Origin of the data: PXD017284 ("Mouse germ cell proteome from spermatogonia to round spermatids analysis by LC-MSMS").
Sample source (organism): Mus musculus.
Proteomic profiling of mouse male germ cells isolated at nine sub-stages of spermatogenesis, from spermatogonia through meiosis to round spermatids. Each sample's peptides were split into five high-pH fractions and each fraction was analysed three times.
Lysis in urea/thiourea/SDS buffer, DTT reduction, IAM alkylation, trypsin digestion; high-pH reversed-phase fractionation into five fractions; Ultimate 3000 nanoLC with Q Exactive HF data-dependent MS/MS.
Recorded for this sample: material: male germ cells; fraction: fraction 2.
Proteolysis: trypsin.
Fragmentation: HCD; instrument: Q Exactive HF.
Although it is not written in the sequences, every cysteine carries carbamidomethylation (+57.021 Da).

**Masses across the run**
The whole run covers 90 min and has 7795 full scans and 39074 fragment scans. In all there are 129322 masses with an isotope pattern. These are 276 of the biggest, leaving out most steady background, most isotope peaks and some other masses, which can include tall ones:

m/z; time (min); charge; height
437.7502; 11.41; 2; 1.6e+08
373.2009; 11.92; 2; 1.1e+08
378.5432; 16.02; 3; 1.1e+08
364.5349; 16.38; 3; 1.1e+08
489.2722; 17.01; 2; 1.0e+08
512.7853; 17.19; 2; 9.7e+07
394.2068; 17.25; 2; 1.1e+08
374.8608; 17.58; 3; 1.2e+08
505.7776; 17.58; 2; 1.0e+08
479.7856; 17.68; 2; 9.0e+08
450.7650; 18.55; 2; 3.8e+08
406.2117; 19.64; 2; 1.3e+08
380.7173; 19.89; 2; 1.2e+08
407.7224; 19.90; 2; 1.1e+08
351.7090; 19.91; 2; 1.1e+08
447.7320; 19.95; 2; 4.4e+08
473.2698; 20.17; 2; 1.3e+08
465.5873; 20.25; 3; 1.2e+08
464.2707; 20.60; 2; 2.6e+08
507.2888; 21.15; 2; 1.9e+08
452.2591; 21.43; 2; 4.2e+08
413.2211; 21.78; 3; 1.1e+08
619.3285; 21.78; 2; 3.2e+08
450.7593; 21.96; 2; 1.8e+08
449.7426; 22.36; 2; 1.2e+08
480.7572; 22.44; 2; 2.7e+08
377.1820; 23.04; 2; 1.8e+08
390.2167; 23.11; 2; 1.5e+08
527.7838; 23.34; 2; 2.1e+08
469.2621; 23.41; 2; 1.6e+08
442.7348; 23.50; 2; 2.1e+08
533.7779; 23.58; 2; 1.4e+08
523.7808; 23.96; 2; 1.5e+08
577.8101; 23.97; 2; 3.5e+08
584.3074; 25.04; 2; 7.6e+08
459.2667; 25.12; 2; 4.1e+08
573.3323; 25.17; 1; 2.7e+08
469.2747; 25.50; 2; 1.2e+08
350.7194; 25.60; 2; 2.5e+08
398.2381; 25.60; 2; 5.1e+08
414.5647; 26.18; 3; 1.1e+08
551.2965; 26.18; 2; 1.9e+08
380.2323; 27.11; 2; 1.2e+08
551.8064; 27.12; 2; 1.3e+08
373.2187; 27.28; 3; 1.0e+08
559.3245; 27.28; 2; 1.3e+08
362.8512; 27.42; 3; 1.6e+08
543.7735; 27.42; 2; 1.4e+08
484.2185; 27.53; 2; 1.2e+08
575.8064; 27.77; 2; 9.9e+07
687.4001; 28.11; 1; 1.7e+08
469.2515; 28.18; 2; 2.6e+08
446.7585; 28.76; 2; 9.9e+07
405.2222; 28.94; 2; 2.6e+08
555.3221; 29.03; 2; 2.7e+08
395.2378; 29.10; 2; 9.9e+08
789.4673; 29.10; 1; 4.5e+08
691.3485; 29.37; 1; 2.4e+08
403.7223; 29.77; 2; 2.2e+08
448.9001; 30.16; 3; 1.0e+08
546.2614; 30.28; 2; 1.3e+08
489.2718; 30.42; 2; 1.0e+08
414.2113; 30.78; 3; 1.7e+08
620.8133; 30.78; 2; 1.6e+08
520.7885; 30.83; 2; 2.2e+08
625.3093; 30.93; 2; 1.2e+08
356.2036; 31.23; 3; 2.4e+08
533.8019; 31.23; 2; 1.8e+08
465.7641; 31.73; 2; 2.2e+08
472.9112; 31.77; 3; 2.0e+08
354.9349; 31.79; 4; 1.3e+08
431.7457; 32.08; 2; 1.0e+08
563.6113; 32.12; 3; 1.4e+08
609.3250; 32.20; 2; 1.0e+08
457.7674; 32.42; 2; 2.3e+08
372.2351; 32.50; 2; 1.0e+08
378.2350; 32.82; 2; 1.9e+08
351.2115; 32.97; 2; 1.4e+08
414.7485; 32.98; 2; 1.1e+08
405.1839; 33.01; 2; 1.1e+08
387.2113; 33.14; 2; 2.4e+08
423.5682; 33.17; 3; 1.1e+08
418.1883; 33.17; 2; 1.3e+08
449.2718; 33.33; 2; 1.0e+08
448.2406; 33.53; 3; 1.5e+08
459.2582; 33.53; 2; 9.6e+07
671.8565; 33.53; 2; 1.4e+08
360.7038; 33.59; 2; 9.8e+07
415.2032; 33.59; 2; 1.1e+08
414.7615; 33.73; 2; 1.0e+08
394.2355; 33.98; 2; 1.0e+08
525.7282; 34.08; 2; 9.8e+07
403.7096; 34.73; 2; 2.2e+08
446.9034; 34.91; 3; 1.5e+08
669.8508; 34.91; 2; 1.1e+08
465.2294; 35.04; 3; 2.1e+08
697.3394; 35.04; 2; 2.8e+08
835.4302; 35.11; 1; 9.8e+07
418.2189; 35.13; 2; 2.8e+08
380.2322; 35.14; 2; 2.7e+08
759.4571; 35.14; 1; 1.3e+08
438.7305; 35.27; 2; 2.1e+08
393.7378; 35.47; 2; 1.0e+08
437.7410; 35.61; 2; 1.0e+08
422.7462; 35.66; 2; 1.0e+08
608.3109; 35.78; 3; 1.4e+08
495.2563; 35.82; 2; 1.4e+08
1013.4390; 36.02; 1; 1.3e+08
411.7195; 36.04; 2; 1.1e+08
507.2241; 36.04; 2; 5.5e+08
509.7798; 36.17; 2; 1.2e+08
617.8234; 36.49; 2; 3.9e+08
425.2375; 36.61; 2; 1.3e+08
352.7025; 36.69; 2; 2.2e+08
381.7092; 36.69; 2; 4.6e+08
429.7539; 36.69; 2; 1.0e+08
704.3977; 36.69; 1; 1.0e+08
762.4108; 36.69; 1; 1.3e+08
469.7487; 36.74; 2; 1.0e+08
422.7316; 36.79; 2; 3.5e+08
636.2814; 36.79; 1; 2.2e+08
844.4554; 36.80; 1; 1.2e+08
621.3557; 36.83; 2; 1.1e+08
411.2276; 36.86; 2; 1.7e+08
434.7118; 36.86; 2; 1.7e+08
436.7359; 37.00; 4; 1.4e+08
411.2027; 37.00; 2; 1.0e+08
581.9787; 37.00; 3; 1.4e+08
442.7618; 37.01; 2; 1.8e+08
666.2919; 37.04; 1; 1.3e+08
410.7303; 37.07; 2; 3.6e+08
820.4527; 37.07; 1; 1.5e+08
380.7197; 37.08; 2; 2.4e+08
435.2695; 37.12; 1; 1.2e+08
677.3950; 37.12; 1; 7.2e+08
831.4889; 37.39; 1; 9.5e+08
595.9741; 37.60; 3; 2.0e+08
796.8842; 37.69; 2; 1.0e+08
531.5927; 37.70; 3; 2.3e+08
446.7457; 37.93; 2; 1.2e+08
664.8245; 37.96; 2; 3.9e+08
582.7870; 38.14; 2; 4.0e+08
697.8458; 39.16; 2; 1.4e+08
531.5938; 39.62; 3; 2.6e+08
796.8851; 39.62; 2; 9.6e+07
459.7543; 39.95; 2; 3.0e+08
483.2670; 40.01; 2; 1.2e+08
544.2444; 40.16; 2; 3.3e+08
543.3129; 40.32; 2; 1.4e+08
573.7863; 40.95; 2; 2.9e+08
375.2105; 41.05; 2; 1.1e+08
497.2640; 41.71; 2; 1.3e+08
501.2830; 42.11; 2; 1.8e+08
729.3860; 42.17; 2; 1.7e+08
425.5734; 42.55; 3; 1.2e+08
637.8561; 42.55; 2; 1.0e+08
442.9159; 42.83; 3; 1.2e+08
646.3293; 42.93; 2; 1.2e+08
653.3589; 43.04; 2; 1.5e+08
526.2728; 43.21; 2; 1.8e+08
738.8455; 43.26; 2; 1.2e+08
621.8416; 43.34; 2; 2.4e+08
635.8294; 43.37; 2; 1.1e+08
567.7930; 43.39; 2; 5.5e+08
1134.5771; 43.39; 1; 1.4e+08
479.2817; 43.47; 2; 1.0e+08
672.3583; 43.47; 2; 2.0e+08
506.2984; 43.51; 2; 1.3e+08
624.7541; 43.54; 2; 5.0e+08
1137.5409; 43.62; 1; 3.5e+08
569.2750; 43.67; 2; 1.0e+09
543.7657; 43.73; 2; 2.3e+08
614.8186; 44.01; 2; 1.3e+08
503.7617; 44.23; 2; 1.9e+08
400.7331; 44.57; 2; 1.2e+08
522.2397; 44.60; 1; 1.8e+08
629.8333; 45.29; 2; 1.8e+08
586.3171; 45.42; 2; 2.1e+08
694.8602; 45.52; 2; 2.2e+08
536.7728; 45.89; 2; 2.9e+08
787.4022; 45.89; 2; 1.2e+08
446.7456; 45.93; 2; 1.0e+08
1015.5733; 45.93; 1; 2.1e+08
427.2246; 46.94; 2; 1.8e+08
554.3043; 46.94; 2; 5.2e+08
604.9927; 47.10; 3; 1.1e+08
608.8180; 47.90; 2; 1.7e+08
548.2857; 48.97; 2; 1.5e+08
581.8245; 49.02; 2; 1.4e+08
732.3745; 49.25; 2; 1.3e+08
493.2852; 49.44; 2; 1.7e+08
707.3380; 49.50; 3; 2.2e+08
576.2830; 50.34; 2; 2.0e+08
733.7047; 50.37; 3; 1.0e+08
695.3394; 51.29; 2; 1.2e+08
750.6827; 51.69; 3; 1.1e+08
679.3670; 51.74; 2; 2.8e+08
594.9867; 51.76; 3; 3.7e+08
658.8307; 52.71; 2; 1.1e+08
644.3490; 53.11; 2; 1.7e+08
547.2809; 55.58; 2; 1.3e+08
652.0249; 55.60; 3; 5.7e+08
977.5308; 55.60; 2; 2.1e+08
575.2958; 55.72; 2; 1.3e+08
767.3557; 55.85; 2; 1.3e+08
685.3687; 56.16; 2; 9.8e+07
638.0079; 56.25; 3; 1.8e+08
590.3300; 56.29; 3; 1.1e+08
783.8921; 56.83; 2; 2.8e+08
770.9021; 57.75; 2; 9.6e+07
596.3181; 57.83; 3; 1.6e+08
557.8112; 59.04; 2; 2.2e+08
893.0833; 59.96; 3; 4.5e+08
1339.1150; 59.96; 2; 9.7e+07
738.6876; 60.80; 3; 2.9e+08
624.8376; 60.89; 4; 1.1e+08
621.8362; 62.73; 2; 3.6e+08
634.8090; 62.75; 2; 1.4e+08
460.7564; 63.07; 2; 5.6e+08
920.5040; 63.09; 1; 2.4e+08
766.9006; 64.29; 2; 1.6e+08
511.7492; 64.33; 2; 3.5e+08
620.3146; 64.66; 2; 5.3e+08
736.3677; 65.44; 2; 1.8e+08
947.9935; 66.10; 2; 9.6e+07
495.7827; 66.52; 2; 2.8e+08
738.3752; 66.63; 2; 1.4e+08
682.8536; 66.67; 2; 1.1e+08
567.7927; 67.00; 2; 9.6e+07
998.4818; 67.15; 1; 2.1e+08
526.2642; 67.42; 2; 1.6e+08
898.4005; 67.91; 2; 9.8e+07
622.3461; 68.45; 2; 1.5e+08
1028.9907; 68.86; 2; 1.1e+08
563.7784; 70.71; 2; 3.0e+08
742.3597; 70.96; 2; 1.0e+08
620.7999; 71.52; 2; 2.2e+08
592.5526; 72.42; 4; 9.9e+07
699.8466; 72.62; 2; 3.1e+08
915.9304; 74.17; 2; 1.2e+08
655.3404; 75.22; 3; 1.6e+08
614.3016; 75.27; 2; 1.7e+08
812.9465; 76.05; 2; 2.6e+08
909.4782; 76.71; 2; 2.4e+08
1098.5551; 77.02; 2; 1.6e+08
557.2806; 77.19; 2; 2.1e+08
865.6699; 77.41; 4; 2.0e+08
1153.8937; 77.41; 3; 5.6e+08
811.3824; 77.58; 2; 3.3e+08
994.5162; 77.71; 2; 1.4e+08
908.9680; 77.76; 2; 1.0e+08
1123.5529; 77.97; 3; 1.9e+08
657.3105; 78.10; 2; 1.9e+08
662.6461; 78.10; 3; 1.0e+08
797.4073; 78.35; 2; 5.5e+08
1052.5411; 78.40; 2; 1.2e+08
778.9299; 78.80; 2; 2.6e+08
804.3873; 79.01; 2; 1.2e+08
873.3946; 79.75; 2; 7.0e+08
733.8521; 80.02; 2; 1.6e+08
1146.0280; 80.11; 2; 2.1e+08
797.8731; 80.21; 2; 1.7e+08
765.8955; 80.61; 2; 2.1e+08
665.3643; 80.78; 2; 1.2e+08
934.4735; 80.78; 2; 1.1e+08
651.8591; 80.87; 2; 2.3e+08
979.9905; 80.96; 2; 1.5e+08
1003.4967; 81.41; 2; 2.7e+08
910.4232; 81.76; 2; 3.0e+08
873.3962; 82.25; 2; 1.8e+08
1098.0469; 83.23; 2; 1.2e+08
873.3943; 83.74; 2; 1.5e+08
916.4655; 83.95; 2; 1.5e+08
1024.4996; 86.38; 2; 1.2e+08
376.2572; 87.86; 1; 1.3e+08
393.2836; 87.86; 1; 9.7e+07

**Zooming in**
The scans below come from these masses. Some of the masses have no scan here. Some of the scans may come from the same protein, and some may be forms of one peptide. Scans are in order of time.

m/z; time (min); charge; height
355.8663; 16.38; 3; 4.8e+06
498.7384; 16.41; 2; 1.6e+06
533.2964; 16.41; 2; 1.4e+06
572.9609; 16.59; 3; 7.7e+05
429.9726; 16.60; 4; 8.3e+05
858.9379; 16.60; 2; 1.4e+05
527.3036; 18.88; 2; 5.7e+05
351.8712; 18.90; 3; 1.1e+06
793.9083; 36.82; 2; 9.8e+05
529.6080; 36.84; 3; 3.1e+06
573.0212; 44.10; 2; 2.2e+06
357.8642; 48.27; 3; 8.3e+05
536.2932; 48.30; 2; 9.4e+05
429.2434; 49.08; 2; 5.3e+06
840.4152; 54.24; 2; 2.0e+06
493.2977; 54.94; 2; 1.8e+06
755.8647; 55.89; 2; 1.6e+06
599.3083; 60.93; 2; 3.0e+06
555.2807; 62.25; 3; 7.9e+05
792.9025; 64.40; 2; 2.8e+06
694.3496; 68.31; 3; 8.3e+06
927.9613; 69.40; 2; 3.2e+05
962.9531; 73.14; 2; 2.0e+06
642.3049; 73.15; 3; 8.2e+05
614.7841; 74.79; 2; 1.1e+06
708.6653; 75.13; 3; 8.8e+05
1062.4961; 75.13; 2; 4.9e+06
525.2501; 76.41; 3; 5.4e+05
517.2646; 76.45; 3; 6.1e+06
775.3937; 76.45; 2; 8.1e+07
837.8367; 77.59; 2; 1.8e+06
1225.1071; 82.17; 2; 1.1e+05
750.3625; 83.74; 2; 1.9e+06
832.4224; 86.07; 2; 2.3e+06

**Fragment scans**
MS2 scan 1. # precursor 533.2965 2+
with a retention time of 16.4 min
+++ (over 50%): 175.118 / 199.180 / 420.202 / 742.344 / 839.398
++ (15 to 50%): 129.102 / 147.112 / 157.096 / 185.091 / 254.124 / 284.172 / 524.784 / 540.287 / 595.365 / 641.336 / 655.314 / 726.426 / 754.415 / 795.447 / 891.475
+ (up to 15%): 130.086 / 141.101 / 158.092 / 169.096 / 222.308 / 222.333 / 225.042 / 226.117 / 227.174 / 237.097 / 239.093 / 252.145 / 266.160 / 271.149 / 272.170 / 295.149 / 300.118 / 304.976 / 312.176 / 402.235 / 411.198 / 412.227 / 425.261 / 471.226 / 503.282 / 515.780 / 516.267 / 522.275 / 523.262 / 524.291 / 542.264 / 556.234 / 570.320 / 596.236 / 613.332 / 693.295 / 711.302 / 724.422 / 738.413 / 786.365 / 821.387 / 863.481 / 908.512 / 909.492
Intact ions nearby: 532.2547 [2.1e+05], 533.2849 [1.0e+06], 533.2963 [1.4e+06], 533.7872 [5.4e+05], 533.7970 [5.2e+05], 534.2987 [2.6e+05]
Ion assignments: 175.118 (y1), 312.176 (y2), 425.261 (y3), 595.365 (y5), 795.447 (y7), 271.149 (b2), 471.226 (b4), 542.264 (b5), 641.336 (b6), 754.415 (b7), 891.475 (b8), 158.092 (y1-NH3), 295.149 (y2-NH3), 254.124 (b2-NH3), 726.426 (a7), 863.481 (a8), 524.291 (parent-H2O(2+)), 524.784 (parent-NH3(2+))
Likeliest peptide: NRAEAVLHR (very high)

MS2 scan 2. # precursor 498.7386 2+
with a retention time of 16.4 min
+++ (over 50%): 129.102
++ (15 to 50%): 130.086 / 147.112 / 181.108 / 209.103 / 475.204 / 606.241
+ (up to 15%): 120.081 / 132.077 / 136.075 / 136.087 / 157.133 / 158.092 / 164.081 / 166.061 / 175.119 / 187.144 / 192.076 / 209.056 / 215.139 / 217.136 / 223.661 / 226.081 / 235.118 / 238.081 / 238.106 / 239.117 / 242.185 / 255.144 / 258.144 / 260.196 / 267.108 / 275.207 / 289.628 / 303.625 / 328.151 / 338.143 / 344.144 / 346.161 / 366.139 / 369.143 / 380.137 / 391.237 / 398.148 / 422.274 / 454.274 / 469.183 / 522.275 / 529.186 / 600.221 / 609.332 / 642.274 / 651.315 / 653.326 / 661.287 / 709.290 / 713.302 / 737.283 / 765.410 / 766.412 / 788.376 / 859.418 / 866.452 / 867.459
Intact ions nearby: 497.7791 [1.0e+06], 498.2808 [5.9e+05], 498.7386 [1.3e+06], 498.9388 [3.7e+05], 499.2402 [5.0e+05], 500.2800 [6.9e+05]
Ion assignments: 147.112 (y1), 260.196 (y2), 391.237 (y3), 522.275 (y4), 651.315 (y5), 788.376 (y6), 859.418 (y7), 209.103 (b2), 346.161 (b3), 475.204 (b4), 238.106 (b4(2+)), 606.241 (b5), 303.625 (b5(2+)), 737.283 (b6), 369.143 (b6(2+)), 129.102 (y1-H2O), 130.086 (y1-NH3), 242.185 (y2-H2O), 328.151 (b3-H2O), 181.108 (a2), 709.290 (a6), 267.108 (internal HE), 338.143 (internal AHE), 380.137 (internal HEM-H2O), 398.148 (internal HEM), 469.183 (internal AHEM), 529.186 (internal HEMM)
Likeliest peptide: HAHEMMLK (very high)

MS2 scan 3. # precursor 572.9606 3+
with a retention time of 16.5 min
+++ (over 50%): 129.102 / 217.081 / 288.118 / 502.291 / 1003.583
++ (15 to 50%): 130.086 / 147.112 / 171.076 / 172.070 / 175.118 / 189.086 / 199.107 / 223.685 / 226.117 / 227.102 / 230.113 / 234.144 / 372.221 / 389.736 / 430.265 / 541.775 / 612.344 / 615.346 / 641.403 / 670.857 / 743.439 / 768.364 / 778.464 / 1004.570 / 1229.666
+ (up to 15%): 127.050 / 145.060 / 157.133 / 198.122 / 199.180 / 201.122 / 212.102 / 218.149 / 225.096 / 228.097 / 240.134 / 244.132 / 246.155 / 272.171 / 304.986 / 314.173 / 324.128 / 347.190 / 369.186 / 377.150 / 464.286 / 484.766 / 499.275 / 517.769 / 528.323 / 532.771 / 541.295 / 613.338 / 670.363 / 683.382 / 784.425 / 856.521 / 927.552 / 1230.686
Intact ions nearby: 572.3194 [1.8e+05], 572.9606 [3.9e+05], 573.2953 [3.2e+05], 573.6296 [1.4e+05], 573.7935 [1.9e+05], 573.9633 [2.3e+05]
Ion assignments: 147.112 (y1), 372.221 (y3), 528.323 (y4), 641.403 (y5), 778.464 (y6), 389.736 (y6(2+)), 1003.583 (y8), 502.291 (y8(2+)), 1229.666 (y10), 615.346 (y10(2+)), 172.070 (b3), 129.102 (y1-H2O), 130.086 (y1-NH3), 670.363 (y11-H2O(2+)), 670.857 (y11-NH3(2+))
Likeliest peptide: GGGSTQPEPQHLRPQK (very high)
Likely interfering peptide: TDALGKQPVSK, charge 2, m/z 572.32; its peaks: 217.081 (b2), 234.144 (y2), 288.118 (b3), 430.265 (y4), 743.439 (y7), 856.521 (y8), 927.552 (y9)

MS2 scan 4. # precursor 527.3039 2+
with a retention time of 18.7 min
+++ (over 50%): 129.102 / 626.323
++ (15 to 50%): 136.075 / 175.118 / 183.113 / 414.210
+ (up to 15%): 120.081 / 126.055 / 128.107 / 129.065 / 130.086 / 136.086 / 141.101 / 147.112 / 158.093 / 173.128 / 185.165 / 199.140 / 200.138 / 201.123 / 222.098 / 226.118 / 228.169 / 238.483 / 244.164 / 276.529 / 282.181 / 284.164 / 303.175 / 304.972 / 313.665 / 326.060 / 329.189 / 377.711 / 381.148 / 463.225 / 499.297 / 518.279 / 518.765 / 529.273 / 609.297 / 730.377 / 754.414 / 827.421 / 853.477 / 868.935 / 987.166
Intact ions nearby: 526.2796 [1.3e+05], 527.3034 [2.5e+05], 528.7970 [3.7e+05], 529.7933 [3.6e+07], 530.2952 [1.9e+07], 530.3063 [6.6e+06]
Ion assignments: 175.118 (y1), 303.175 (y2), 529.273 (y4), 626.323 (y5), 313.665 (y5(2+)), 754.414 (y6), 377.711 (y6(2+)), 853.477 (y7), 201.123 (b2), 158.093 (y1-NH3), 414.210 (y3-H2O), 609.297 (y5-NH3), 183.113 (b2-H2O), 282.181 (b3-H2O), 173.128 (a2), 228.169 (internal VK)
Likeliest peptide: VTVKPPEQR (very high)

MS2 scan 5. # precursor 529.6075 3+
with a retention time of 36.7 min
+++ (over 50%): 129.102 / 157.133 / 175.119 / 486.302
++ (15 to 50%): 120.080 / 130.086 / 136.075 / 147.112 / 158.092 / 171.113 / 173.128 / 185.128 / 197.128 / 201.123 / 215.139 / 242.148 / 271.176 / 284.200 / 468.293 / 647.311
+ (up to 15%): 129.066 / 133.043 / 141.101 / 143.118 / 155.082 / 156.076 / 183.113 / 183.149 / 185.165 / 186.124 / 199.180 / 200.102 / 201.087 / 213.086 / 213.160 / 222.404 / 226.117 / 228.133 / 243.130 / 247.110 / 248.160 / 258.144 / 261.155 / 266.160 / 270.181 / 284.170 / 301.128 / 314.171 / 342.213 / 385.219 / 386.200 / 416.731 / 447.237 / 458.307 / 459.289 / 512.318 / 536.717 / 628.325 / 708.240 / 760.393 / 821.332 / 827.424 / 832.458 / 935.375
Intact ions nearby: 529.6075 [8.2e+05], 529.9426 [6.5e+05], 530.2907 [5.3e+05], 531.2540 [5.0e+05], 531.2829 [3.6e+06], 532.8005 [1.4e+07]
Ion assignments: 147.112 (y1), 284.170 (y2), 447.237 (y3), 647.311 (y5), 760.393 (y6), 186.124 (b2), 386.200 (b4), 628.325 (b6), 827.424 (b8), 129.102 (y1-H2O), 130.086 (y1-NH3), 266.160 (y2-H2O), 136.075 (immonium Y)
Likeliest peptide: GKEAIEAQLAEYHK (very high)

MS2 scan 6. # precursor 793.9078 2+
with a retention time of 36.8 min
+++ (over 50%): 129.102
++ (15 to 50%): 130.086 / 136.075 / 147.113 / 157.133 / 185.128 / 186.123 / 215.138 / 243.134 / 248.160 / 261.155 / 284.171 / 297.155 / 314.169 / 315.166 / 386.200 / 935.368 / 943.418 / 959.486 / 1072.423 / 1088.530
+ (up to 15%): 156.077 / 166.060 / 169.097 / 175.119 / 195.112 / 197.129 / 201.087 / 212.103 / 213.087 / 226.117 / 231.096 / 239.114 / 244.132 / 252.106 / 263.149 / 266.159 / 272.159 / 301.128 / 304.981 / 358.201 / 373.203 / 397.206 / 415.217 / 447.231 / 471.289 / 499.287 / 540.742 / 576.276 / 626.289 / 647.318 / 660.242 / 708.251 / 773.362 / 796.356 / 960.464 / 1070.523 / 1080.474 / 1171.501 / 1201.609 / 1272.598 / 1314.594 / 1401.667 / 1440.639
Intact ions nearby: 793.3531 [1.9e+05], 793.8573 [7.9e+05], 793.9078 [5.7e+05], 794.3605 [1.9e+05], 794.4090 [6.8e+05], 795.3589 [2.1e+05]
The same neutral mass as scan 5, at another charge and at about the same time. The peaks in common include that scan's b2, b4, y1, y2, y3 and y5.
Ion assignments: 147.113 (y1), 284.171 (y2), 447.231 (y3), 576.276 (y4), 647.318 (y5), 959.486 (y8), 1088.530 (y9), 1201.609 (y10), 186.123 (b2), 315.166 (b3), 386.200 (b4), 499.287 (b5), 129.102 (y1-H2O), 130.086 (y1-NH3), 266.159 (y2-H2O), 1070.523 (y9-H2O), 169.097 (b2-NH3), 297.155 (b3-H2O), 471.289 (a5), 314.169 (internal EAI), 136.075 (immonium Y)
Likeliest peptide: GKEAIEAQLAEYHK (very high)

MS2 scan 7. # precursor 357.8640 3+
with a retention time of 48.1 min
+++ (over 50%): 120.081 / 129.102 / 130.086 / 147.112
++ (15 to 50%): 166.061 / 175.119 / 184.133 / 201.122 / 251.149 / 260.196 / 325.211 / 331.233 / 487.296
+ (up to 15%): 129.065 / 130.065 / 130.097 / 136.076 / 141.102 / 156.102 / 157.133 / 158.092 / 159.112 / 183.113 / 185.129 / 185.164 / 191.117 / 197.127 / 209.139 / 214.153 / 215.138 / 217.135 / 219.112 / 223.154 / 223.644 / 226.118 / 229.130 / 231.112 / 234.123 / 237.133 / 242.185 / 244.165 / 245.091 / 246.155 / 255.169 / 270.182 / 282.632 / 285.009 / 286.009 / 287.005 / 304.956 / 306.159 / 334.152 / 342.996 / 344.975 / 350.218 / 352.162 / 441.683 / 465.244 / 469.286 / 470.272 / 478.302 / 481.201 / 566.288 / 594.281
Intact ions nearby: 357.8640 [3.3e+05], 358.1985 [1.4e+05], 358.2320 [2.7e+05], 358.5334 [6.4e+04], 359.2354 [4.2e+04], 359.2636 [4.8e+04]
Ion assignments: 147.112 (y1), 260.196 (y2), 331.233 (y3), 478.302 (y4), 251.149 (b2), 350.218 (b3), 465.244 (b4), 594.281 (b5), 129.102 (y1-H2O), 130.086 (y1-NH3), 242.185 (y2-H2O), 223.154 (a2), 566.288 (a5), 157.133 (internal AL-CO), 185.129 (internal AL), 191.117 (internal FA-CO), 209.139 (internal HV-CO), 219.112 (internal FA), 237.133 (internal HV), 352.162 (internal HVD), 481.201 (internal HVDE), 120.081 (immonium F)
Likeliest peptide: IHVDEFALK (very high)

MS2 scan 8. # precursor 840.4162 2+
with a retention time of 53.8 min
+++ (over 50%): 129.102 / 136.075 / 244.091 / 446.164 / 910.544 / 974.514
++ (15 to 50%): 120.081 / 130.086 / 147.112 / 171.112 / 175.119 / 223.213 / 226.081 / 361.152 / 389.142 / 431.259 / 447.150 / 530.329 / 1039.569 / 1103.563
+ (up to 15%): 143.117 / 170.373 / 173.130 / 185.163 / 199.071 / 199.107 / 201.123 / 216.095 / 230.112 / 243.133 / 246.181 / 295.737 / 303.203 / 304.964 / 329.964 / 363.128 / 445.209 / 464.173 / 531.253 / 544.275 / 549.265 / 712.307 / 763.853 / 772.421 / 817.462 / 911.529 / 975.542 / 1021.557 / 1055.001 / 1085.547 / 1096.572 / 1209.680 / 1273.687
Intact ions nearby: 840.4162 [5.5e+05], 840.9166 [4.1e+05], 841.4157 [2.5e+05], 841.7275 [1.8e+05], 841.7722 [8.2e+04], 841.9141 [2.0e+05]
Ion assignments: 147.112 (y1), 246.181 (y2), 303.203 (y3), 431.259 (y4), 530.329 (y5), 1103.563 (y10), 1273.687 (y12), 244.091 (b2), 464.173 (b4), 129.102 (y1-H2O), 130.086 (y1-NH3), 1039.569 (y10-CH4SO), 1085.547 (y10-H2O), 1209.680 (y12-CH4SO), 226.081 (b2-H2O), 389.142 (b3-H2O), 446.164 (b4-H2O), 447.150 (b4-NH3), 216.095 (a2), 143.117 (internal GI-CO), 171.112 (internal GI), 199.107 (internal PT), 243.133 (internal IE), 445.209 (internal PTM(ox)V), 544.275 (internal PTM(ox)VV), 136.075 (immonium Y)
Likeliest peptide: ENYGIEPTM(ox)VVQGVK (very high)

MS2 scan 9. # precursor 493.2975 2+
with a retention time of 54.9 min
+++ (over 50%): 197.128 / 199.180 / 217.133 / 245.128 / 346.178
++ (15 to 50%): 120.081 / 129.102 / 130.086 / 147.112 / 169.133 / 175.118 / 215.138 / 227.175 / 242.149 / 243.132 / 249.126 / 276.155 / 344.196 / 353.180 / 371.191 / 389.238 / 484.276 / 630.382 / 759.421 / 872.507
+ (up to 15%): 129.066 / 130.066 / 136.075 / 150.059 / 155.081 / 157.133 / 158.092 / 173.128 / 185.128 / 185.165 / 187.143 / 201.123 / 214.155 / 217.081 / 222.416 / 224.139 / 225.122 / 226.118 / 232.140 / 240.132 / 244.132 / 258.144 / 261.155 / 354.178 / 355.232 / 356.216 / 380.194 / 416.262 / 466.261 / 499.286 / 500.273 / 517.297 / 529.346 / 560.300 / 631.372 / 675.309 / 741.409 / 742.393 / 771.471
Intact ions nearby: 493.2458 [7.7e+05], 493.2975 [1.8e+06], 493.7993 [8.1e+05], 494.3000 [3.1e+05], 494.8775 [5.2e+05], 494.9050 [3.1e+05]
Ion assignments: 147.112 (y1), 276.155 (y2), 389.238 (y3), 517.297 (y4), 630.382 (y5), 759.421 (y6), 872.507 (y7), 227.175 (b2), 356.216 (b3), 129.102 (y1-H2O), 130.086 (y1-NH3), 258.144 (y2-H2O), 499.286 (y4-H2O), 500.273 (y4-NH3), 741.409 (y6-H2O), 742.393 (y6-NH3), 199.180 (a2), 353.180 (internal EIQ-H2O), 355.232 (internal IQI), 371.191 (internal EIQ), 484.276 (internal LEIQ)
Likeliest peptide: LLEIQIEK (very high)

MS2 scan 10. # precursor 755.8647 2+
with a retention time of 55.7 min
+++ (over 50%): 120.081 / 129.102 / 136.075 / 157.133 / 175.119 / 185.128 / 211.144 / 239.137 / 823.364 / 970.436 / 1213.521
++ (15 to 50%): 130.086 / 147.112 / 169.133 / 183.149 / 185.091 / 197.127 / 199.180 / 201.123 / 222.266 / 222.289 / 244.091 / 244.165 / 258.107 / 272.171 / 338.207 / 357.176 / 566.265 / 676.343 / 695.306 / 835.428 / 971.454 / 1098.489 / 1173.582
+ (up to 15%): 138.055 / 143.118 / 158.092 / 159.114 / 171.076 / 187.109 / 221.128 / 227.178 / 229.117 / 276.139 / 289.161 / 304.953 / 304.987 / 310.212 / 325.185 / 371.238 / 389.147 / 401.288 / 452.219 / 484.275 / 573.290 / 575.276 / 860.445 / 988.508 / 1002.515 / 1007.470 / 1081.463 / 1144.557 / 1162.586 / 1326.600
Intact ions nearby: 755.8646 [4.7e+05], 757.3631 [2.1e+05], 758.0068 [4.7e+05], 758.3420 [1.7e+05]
Ion assignments: 175.119 (y1), 289.161 (y2), 452.219 (y3), 566.265 (y4), 695.306 (y5), 823.364 (y6), 970.436 (y7), 1098.489 (y8), 1213.521 (y9), 1326.600 (y10), 185.128 (b2), 158.092 (y1-NH3), 1081.463 (y8-NH3), 157.133 (a2), 201.123 (internal LD-CO), 229.117 (internal LD), 244.091 (internal DQ), 258.107 (internal QE), 357.176 (internal LDQ), 120.081 (immonium F), 136.075 (immonium Y)
Likeliest peptide: LALDQFQENYNR (very high)

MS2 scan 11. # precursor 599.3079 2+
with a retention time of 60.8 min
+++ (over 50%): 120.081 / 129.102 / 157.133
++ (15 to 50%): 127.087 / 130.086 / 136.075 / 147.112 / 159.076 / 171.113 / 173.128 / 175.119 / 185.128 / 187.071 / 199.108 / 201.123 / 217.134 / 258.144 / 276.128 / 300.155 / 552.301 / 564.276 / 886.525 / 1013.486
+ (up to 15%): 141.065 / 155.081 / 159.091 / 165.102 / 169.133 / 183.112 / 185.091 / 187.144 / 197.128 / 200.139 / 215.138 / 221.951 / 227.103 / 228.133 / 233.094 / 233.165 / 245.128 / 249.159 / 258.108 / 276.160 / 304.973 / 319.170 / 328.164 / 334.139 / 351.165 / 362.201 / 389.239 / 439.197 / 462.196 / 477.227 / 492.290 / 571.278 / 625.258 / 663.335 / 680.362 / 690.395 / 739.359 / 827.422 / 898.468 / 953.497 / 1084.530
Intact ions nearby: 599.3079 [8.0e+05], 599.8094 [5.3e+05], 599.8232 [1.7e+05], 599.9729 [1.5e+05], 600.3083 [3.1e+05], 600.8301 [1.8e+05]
Ion assignments: 147.112 (y1), 389.239 (y3), 552.301 (y4), 680.362 (y5), 827.422 (y6), 898.468 (y7), 1013.486 (y8), 1084.530 (y9), 185.128 (b2), 300.155 (b3), 129.102 (y1-H2O), 130.086 (y1-NH3), 258.144 (y2-H2O), 663.335 (y5-NH3), 157.133 (a2), 159.076 (internal AD-CO), 187.071 (internal AD), 258.108 (internal ADA), 334.139 (internal DAF), 439.197 (internal FQY), 462.196 (internal DAFQ), 120.081 (immonium F), 136.075 (immonium Y)
Likeliest peptide: LADAFQYIEK (very high)

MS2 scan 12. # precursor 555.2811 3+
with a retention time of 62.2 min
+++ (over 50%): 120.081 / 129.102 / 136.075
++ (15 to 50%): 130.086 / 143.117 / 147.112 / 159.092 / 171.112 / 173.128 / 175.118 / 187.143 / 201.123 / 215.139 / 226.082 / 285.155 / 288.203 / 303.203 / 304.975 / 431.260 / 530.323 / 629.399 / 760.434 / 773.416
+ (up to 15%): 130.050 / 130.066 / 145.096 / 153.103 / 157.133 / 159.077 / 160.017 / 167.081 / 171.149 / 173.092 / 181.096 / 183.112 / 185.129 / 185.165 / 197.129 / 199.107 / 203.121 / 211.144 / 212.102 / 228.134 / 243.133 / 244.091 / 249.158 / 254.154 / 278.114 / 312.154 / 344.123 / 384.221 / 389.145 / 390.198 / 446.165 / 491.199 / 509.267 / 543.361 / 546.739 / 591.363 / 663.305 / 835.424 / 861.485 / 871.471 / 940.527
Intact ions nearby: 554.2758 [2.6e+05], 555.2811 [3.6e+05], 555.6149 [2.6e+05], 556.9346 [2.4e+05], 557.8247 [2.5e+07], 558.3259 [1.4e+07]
Against scan 8, this peptide measures about 16.00 Da lighter. Recurring here: that scan's b2, y1, y3, y4 and y5.
Ion assignments: 147.112 (y1), 303.203 (y3), 431.260 (y4), 530.323 (y5), 629.399 (y6), 760.434 (y7), 861.485 (y8), 244.091 (b2), 129.102 (y1-H2O), 130.086 (y1-NH3), 940.527 (y9-H2O), 226.082 (b2-H2O), 389.145 (b3-H2O), 446.165 (b4-H2O), 285.155 (internal VQG), 384.221 (internal VVQG), 136.075 (immonium Y)
Likeliest peptide: ENYGIEPTMVVQGVK (very high)

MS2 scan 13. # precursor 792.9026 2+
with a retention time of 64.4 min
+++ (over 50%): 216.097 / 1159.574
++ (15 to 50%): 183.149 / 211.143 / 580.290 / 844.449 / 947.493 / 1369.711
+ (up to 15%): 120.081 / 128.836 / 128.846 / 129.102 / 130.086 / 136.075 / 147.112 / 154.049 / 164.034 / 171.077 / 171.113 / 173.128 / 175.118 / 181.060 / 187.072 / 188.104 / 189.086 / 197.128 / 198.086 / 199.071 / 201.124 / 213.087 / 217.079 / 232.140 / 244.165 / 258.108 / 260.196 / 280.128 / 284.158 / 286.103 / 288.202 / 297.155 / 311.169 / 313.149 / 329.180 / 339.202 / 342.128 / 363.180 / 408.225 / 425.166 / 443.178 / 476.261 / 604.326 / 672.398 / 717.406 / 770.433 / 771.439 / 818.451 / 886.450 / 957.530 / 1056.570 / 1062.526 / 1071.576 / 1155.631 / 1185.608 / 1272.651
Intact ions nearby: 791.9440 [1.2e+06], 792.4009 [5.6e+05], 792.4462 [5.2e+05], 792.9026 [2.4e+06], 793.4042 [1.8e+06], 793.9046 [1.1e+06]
Ion assignments: 175.118 (y1), 232.140 (y2), 363.180 (y3), 476.261 (y4), 604.326 (y5), 717.406 (y6), 818.451 (y7), 947.493 (y8), 1062.526 (y9), 1159.574 (y10), 580.290 (y10(2+)), 1272.651 (y11), 1369.711 (y12), 216.097 (b2), 313.149 (b3), 198.086 (b2-H2O), 199.071 (b2-NH3), 408.225 (b4-H2O), 188.104 (a2), 183.149 (internal PL-CO), 211.143 (internal PL), 213.087 (internal PD), 339.202 (internal QPL), 342.128 (internal PDE), 443.178 (internal PDET)
Likeliest peptide: SQPLPDETIQLMGR (very high)

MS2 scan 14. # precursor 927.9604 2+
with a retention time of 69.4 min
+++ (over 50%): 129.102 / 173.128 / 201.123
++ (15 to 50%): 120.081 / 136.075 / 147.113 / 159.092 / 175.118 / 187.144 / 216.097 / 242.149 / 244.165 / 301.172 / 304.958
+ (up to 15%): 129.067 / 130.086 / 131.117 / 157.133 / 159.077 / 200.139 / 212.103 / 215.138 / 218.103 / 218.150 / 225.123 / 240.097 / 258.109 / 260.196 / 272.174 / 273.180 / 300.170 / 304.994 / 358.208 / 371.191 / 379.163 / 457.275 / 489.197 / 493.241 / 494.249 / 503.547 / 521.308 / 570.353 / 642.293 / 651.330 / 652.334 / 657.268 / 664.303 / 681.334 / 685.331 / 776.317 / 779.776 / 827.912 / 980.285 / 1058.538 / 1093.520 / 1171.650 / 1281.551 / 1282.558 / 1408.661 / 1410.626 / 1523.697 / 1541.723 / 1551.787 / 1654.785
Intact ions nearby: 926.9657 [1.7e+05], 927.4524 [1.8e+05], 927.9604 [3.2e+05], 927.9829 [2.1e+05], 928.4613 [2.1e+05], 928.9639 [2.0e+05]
Ion assignments: 147.113 (y1), 260.196 (y2), 521.308 (y4), 1093.520 (y9), 685.331 (y11(2+)), 1541.723 (y13), 1654.785 (y14), 827.912 (y14(2+)), 201.123 (b2), 129.102 (y1-H2O), 130.086 (y1-NH3), 1523.697 (y13-H2O), 173.128 (a2), 120.081 (immonium F), 136.075 (immonium Y)
Likeliest peptide: TVIGDYLGERDDFNIK (high)

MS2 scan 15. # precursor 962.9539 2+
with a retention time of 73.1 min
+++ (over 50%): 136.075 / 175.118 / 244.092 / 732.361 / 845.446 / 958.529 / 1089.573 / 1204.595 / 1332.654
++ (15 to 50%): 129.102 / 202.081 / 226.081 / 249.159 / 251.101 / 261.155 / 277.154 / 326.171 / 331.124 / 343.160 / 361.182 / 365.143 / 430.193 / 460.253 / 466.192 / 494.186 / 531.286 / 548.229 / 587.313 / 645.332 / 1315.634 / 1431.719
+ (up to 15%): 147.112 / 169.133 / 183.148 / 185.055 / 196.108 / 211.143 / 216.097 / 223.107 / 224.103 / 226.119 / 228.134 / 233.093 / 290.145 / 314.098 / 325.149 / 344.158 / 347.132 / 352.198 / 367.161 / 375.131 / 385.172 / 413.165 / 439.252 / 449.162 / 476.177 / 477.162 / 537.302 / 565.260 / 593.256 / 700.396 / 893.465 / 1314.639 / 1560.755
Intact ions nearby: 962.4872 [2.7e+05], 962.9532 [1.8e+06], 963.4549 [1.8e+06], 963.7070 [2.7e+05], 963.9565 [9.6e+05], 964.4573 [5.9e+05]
Ion assignments: 175.118 (y1), 290.145 (y2), 361.182 (y3), 460.253 (y4), 531.286 (y5), 645.332 (y6), 732.361 (y7), 845.446 (y8), 958.529 (y9), 1089.573 (y10), 1204.595 (y11), 1332.654 (y12), 1431.719 (y13), 1560.755 (y14), 251.101 (b2), 365.143 (b3), 494.186 (b4), 593.256 (b5), 344.158 (y3-NH3), 1314.639 (y12-H2O), 1315.634 (y12-NH3), 233.093 (b2-H2O), 347.132 (b3-H2O), 476.177 (b4-H2O), 477.162 (b4-NH3), 223.107 (a2), 466.192 (a4), 565.260 (a5), 202.081 (internal SN), 216.097 (internal NE-CO), 226.081 (internal NE-H2O), 228.134 (internal VQ), 244.092 (internal NE), 325.149 (internal NEV-H2O), 331.124 (internal SNE), 343.160 (internal NEV), 375.131 (internal QDM), 430.193 (internal SNEV), 136.075 (immonium Y)
Likeliest peptide: YSNEVQDMILSNAVADR (very high)

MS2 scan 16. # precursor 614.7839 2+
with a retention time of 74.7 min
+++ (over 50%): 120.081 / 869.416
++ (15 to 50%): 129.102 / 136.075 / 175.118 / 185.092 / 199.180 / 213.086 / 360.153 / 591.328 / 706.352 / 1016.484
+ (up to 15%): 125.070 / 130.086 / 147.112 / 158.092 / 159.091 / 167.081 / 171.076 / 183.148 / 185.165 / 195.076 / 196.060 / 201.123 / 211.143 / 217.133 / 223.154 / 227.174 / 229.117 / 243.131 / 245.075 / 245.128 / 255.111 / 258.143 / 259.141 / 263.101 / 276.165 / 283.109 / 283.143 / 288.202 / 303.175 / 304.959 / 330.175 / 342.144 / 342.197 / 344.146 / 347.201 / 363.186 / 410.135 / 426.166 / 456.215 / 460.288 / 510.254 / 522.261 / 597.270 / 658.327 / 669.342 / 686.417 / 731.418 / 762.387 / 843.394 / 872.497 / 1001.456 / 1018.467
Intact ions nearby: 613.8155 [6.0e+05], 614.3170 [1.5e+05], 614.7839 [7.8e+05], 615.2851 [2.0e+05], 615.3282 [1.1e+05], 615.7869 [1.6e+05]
Ion assignments: 175.118 (y1), 276.165 (y2), 347.201 (y3), 460.288 (y4), 591.328 (y5), 706.352 (y6), 869.416 (y7), 1016.484 (y8), 213.086 (b2), 360.153 (b3), 158.092 (y1-NH3), 259.141 (y2-NH3), 330.175 (y3-NH3), 195.076 (b2-H2O), 342.144 (b3-H2O), 185.092 (a2), 217.133 (internal PF-CO), 245.128 (internal PF), 410.135 (internal YDM), 426.166 (internal FYD), 120.081 (immonium F), 136.075 (immonium Y)
Likeliest peptide: DPFYDMLATR (very high)

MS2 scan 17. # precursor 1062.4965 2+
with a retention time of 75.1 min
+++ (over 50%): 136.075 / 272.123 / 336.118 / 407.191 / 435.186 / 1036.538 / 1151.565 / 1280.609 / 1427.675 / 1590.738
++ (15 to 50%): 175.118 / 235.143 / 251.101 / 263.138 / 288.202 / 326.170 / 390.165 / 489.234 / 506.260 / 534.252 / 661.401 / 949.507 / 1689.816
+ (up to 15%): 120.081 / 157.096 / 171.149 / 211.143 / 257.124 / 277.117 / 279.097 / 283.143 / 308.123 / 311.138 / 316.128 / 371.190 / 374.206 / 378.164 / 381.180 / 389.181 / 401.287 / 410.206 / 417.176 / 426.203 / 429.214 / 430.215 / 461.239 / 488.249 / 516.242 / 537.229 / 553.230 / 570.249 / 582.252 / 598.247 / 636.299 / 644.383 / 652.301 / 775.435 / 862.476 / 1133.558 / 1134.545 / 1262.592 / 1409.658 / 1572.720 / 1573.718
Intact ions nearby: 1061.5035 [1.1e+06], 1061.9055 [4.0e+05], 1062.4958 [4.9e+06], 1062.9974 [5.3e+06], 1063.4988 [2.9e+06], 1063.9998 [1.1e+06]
Ion assignments: 175.118 (y1), 288.202 (y2), 401.287 (y3), 661.401 (y5), 862.476 (y7), 949.507 (y8), 1036.538 (y9), 1151.565 (y10), 1280.609 (y11), 1427.675 (y12), 1590.738 (y13), 1689.816 (y14), 157.096 (b2), 272.123 (b3), 435.186 (b4), 534.252 (b5), 1133.558 (y10-H2O), 1134.545 (y10-NH3), 1262.592 (y11-H2O), 1409.658 (y12-H2O), 1572.720 (y13-H2O), 1573.718 (y13-NH3), 417.176 (b4-H2O), 516.242 (b5-H2O), 407.191 (a4), 506.260 (a5), 235.143 (internal YV-CO), 251.101 (internal DY-CO), 263.138 (internal YV), 277.117 (internal FE), 279.097 (internal DY), 283.143 (internal YF-CO), 311.138 (internal YF), 336.118 (internal GDY), 374.206 (internal PYL), 378.164 (internal DYV), 410.206 (internal VYF), 426.203 (internal YVY), 488.249 (internal NPYL), 120.081 (immonium F), 136.075 (immonium Y)
Likeliest peptide: VGDYVYFEN(deam)SSSNPYLIR (very high)

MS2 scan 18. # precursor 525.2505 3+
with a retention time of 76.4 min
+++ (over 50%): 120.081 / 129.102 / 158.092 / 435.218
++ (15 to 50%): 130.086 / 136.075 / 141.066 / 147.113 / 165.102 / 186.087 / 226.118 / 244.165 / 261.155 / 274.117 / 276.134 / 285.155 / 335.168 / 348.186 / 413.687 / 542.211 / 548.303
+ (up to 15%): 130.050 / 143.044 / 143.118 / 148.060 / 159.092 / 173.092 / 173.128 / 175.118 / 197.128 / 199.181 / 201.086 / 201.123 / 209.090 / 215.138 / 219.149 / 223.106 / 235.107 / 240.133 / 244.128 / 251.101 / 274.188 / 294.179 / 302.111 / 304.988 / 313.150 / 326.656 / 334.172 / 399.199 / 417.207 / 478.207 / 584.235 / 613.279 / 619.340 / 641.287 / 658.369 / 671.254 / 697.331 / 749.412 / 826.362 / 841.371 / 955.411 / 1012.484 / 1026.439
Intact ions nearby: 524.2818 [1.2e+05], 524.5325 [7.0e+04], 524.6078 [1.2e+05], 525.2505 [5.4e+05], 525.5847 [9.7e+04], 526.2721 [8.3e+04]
Ion assignments: none
Likeliest peptide: no reliable match

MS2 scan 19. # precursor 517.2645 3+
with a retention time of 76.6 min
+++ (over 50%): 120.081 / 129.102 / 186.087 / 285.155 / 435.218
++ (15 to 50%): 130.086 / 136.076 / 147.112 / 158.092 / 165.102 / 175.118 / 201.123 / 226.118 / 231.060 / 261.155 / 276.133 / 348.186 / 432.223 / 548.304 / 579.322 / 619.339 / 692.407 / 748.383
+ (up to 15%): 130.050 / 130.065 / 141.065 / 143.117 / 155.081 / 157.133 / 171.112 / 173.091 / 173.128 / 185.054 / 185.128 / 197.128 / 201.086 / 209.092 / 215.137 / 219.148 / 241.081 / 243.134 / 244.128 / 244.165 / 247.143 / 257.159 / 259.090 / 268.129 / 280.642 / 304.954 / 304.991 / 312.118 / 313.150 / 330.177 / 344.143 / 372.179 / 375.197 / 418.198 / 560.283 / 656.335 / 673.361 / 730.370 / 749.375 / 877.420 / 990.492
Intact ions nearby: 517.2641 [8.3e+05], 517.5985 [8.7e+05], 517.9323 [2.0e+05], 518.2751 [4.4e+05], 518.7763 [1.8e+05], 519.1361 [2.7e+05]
Ion assignments: 147.112 (y1), 261.155 (y2), 348.186 (y3), 435.218 (y4), 548.304 (y5), 619.339 (y6), 748.383 (y7), 877.420 (y8), 186.087 (b2), 285.155 (b3), 432.223 (b4), 560.283 (b5), 673.361 (b6), 129.102 (y1-H2O), 130.086 (y1-NH3), 244.128 (y2-NH3), 330.177 (y3-H2O), 730.370 (y7-H2O), 268.129 (b3-NH3), 656.335 (b6-NH3), 158.092 (a2), 257.159 (a3), 143.117 (internal AV-CO), 157.133 (internal AL-CO), 171.112 (internal AV), 173.091 (internal EA-CO), 173.128 (internal LS-CO), 185.128 (internal AL), 201.086 (internal EA), 201.123 (internal LS), 215.137 (internal LE-CO), 219.148 (internal VF-CO), 241.081 (internal EE-H2O), 243.134 (internal LE), 247.143 (internal VF), 259.090 (internal EE), 276.133 (internal FQ), 120.081 (immonium F)
Likeliest peptide: NAVFQLEEALSSNK (very high)

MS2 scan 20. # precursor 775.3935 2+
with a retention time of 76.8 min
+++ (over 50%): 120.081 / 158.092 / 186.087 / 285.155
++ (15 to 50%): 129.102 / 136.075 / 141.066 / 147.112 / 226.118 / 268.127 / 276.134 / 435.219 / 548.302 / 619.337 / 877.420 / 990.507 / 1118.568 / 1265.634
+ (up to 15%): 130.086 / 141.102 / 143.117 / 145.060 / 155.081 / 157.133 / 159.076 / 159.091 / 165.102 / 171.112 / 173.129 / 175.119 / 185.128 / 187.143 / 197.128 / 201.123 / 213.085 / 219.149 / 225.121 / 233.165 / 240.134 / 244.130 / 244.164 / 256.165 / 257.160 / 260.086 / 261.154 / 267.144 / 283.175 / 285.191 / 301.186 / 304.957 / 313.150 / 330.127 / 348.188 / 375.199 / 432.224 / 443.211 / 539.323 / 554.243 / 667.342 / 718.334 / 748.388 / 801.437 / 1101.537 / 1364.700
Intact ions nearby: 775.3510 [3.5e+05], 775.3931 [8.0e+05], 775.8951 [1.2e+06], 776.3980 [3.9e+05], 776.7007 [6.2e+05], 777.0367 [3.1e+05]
Same neutral mass as scan 19, in a different charge state and at about the same time. The peaks in common include that scan's y1, y2, y3, y4, y5, y6, y7 and y8.
Ion assignments: 147.112 (y1), 261.154 (y2), 348.188 (y3), 435.219 (y4), 548.302 (y5), 619.337 (y6), 748.388 (y7), 877.420 (y8), 990.507 (y9), 1118.568 (y10), 1265.634 (y11), 1364.700 (y12), 186.087 (b2), 285.155 (b3), 432.224 (b4), 129.102 (y1-H2O), 130.086 (y1-NH3), 244.130 (y2-NH3), 1101.537 (y10-NH3), 267.144 (b3-H2O), 268.127 (b3-NH3), 158.092 (a2), 257.160 (a3), 143.117 (internal AV-CO), 157.133 (internal AL-CO), 171.112 (internal AV), 173.129 (internal LS-CO), 185.128 (internal AL), 201.123 (internal LS), 276.134 (internal FQ), 330.127 (internal EEA), 375.199 (internal VFQ), 443.211 (internal LEEA), 120.081 (immonium F)
Likeliest peptide: NAVFQLEEALSSNK (very high)

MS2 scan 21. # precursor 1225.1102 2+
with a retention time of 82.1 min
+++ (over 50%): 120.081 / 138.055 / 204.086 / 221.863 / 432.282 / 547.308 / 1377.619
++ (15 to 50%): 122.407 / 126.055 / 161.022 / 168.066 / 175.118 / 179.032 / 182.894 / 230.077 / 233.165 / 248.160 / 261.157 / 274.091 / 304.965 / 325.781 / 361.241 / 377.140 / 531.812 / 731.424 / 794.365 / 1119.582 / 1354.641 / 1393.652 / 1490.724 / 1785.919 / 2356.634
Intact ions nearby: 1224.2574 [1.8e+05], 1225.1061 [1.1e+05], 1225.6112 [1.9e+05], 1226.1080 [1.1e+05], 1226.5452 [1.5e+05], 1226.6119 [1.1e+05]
Ion assignments: 248.160 (y2), 361.241 (y3), 432.282 (y4), 547.308 (y5), 731.424 (y7), 1119.582 (y10), 1490.724 (y13), 1785.919 (y16), 261.157 (b2), 233.165 (a2), 120.081 (immonium F)
Likeliest peptide: LFNDSSPVVLEESWDALN(deam)AITK (high)

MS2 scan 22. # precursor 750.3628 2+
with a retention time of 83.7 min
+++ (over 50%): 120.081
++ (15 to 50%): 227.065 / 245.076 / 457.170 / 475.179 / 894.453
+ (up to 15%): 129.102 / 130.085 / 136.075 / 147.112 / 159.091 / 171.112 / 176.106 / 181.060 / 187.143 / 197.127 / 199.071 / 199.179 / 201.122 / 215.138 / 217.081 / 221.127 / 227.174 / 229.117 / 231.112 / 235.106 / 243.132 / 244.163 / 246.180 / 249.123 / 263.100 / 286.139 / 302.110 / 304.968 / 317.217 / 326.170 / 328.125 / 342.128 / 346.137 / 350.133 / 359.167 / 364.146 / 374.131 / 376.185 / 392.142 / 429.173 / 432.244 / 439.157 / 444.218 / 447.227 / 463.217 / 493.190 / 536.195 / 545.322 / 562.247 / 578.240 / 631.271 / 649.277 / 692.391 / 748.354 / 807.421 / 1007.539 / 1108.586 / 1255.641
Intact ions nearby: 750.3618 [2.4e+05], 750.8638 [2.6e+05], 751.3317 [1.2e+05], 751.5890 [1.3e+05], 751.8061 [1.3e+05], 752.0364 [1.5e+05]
Ion assignments: 147.112 (y1), 246.180 (y2), 317.217 (y3), 432.244 (y4), 545.322 (y5), 692.391 (y6), 807.421 (y7), 894.453 (y8), 1007.539 (y9), 1108.586 (y10), 1255.641 (y11), 245.076 (b2), 392.142 (b3), 493.190 (b4), 129.102 (y1-H2O), 130.085 (y1-NH3), 227.065 (b2-H2O), 374.131 (b3-H2O), 475.179 (b4-H2O), 217.081 (a2), 364.146 (a3), 171.112 (internal AV), 187.143 (internal TL-CO), 197.127 (internal TL-H2O), 201.122 (internal LS), 215.138 (internal TL), 221.127 (internal FT-CO), 229.117 (internal IN(deam)), 231.112 (internal FT-H2O), 235.106 (internal DF-CO), 249.123 (internal FT), 263.100 (internal DF), 286.139 (internal N(deam)AV), 350.133 (internal SDF), 376.185 (internal DFI), 463.217 (internal LSDF), 120.081 (immonium F)
Likeliest peptide: EDFTLSDFIN(deam)AVK (very high)

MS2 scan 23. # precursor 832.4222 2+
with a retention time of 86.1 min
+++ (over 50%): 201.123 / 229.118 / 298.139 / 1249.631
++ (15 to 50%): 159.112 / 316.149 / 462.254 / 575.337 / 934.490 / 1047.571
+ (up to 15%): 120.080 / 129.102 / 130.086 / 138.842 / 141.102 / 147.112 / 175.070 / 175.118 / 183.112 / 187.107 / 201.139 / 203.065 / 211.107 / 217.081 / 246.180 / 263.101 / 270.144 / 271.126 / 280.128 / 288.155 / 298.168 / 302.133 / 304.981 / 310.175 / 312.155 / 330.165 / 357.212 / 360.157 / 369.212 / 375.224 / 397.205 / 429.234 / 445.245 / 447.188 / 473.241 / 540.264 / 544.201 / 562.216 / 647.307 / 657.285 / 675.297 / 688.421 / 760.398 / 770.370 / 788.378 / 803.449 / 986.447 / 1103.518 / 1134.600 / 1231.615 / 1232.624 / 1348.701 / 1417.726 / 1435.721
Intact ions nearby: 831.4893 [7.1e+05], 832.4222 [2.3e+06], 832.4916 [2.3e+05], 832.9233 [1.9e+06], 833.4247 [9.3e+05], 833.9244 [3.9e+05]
Ion assignments: 147.112 (y1), 246.180 (y2), 375.224 (y3), 462.254 (y4), 575.337 (y5), 688.421 (y6), 803.449 (y7), 934.490 (y8), 1047.571 (y9), 1134.600 (y10), 1249.631 (y11), 1348.701 (y12), 1435.721 (y13), 229.118 (b2), 316.149 (b3), 129.102 (y1-H2O), 130.086 (y1-NH3), 357.212 (y3-H2O), 1231.615 (y11-H2O), 1417.726 (y13-H2O), 211.107 (b2-H2O), 298.139 (b3-H2O), 397.205 (b4-H2O), 201.123 (a2), 288.155 (a3), 159.112 (internal SV-CO), 175.070 (internal N(deam)S-CO), 187.107 (internal SV), 203.065 (internal N(deam)S), 217.081 (internal SE), 302.133 (internal SVN(deam)), 312.155 (internal LSE-H2O), 330.165 (internal LSE), 360.157 (internal LMD), 429.234 (internal DILS), 447.188 (internal N(deam)SLM), 473.241 (internal LMDI), 1232.624 (y11-H2O 13C)
Likeliest peptide: DLSVN(deam)SLMDILSEVK (very high)

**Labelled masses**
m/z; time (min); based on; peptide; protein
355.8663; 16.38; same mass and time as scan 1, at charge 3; NRAEAVLHR; Uba6
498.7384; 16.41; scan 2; HAHEMMLK; Stxbp5
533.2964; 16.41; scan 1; NRAEAVLHR; Uba6
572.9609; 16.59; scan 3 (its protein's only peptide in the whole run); GGGSTQPEPQHLRPQK; Kif1c (rests on one peptide)
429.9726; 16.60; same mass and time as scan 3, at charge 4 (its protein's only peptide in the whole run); GGGSTQPEPQHLRPQK; Kif1c (rests on one peptide)
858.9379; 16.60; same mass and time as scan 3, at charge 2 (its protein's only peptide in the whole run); GGGSTQPEPQHLRPQK; Kif1c (rests on one peptide)
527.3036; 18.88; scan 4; VTVKPPEQR; Plekha7
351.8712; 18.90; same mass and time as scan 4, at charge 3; VTVKPPEQR; Plekha7
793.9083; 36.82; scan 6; GKEAIEAQLAEYHK; Ndc80
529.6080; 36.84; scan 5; GKEAIEAQLAEYHK; Ndc80
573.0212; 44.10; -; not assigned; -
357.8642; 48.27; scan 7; IHVDEFALK; Atp11b
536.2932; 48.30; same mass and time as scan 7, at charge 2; IHVDEFALK; Atp11b
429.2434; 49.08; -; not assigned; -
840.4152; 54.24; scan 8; ENYGIEPTM(ox)VVQGVK; Uba6
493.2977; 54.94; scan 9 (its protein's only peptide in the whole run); LLEIQIEK; Cenph (rests on one peptide)
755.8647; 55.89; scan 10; LALDQFQENYNR; Uba6
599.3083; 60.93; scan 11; LADAFQYIEK; Atp11b
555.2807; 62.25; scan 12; ENYGIEPTMVVQGVK; Uba6
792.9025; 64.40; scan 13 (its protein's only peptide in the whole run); SQPLPDETIQLMGR; Pstk (rests on one peptide)
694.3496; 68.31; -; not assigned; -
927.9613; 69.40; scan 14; TVIGDYLGERDDFNIK; Cyth3
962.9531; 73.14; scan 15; YSNEVQDMILSNAVADR; Gcn1
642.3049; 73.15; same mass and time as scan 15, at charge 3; YSNEVQDMILSNAVADR; Gcn1
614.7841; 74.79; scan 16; DPFYDMLATR; Cyth3
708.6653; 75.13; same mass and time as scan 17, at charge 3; VGDYVYFEN(deam)SSSNPYLIR; Mta1 (or a close relative)
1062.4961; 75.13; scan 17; VGDYVYFEN(deam)SSSNPYLIR; Mta1 (or a close relative)
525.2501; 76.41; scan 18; not assigned; -
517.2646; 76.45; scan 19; NAVFQLEEALSSNK; Uba6
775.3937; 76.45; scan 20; NAVFQLEEALSSNK; Uba6
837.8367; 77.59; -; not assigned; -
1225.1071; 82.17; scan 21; LFNDSSPVVLEESWDALN(deam)AITK; Gcn1
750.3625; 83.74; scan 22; EDFTLSDFIN(deam)AVK; Uba6
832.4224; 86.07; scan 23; DLSVN(deam)SLMDILSEVK; Uba6

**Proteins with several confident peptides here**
- Scans 1, 8, 10, 12, 19, 20, 22 and 23: 6 peptides of Ubiquitin-like modifier-activating enzyme 6 (Uba6, Q8C7R4). These scans cover residues 117-125, 330-341, 777-791, 823-836 and 964-991 of its 1053 residues.
- Scans 7 and 11: 2 peptides of Phospholipid-transporting ATPase IF (Atp11b, Q6DFW5). These scans cover residues 614-622 and 660-669 of its 1175 residues.
- Scans 14 and 16: 2 peptides of Cytohesin-3 (Cyth3, O08967). These scans cover residues 114-129 and 382-391 of its 399 residues.
- Scans 15 and 21: 2 peptides of Stalled ribosome sensor GCN1 (Gcn1, E9PVA8). These scans cover residues 2200-2221 and 2505-2521 of its 2671 residues.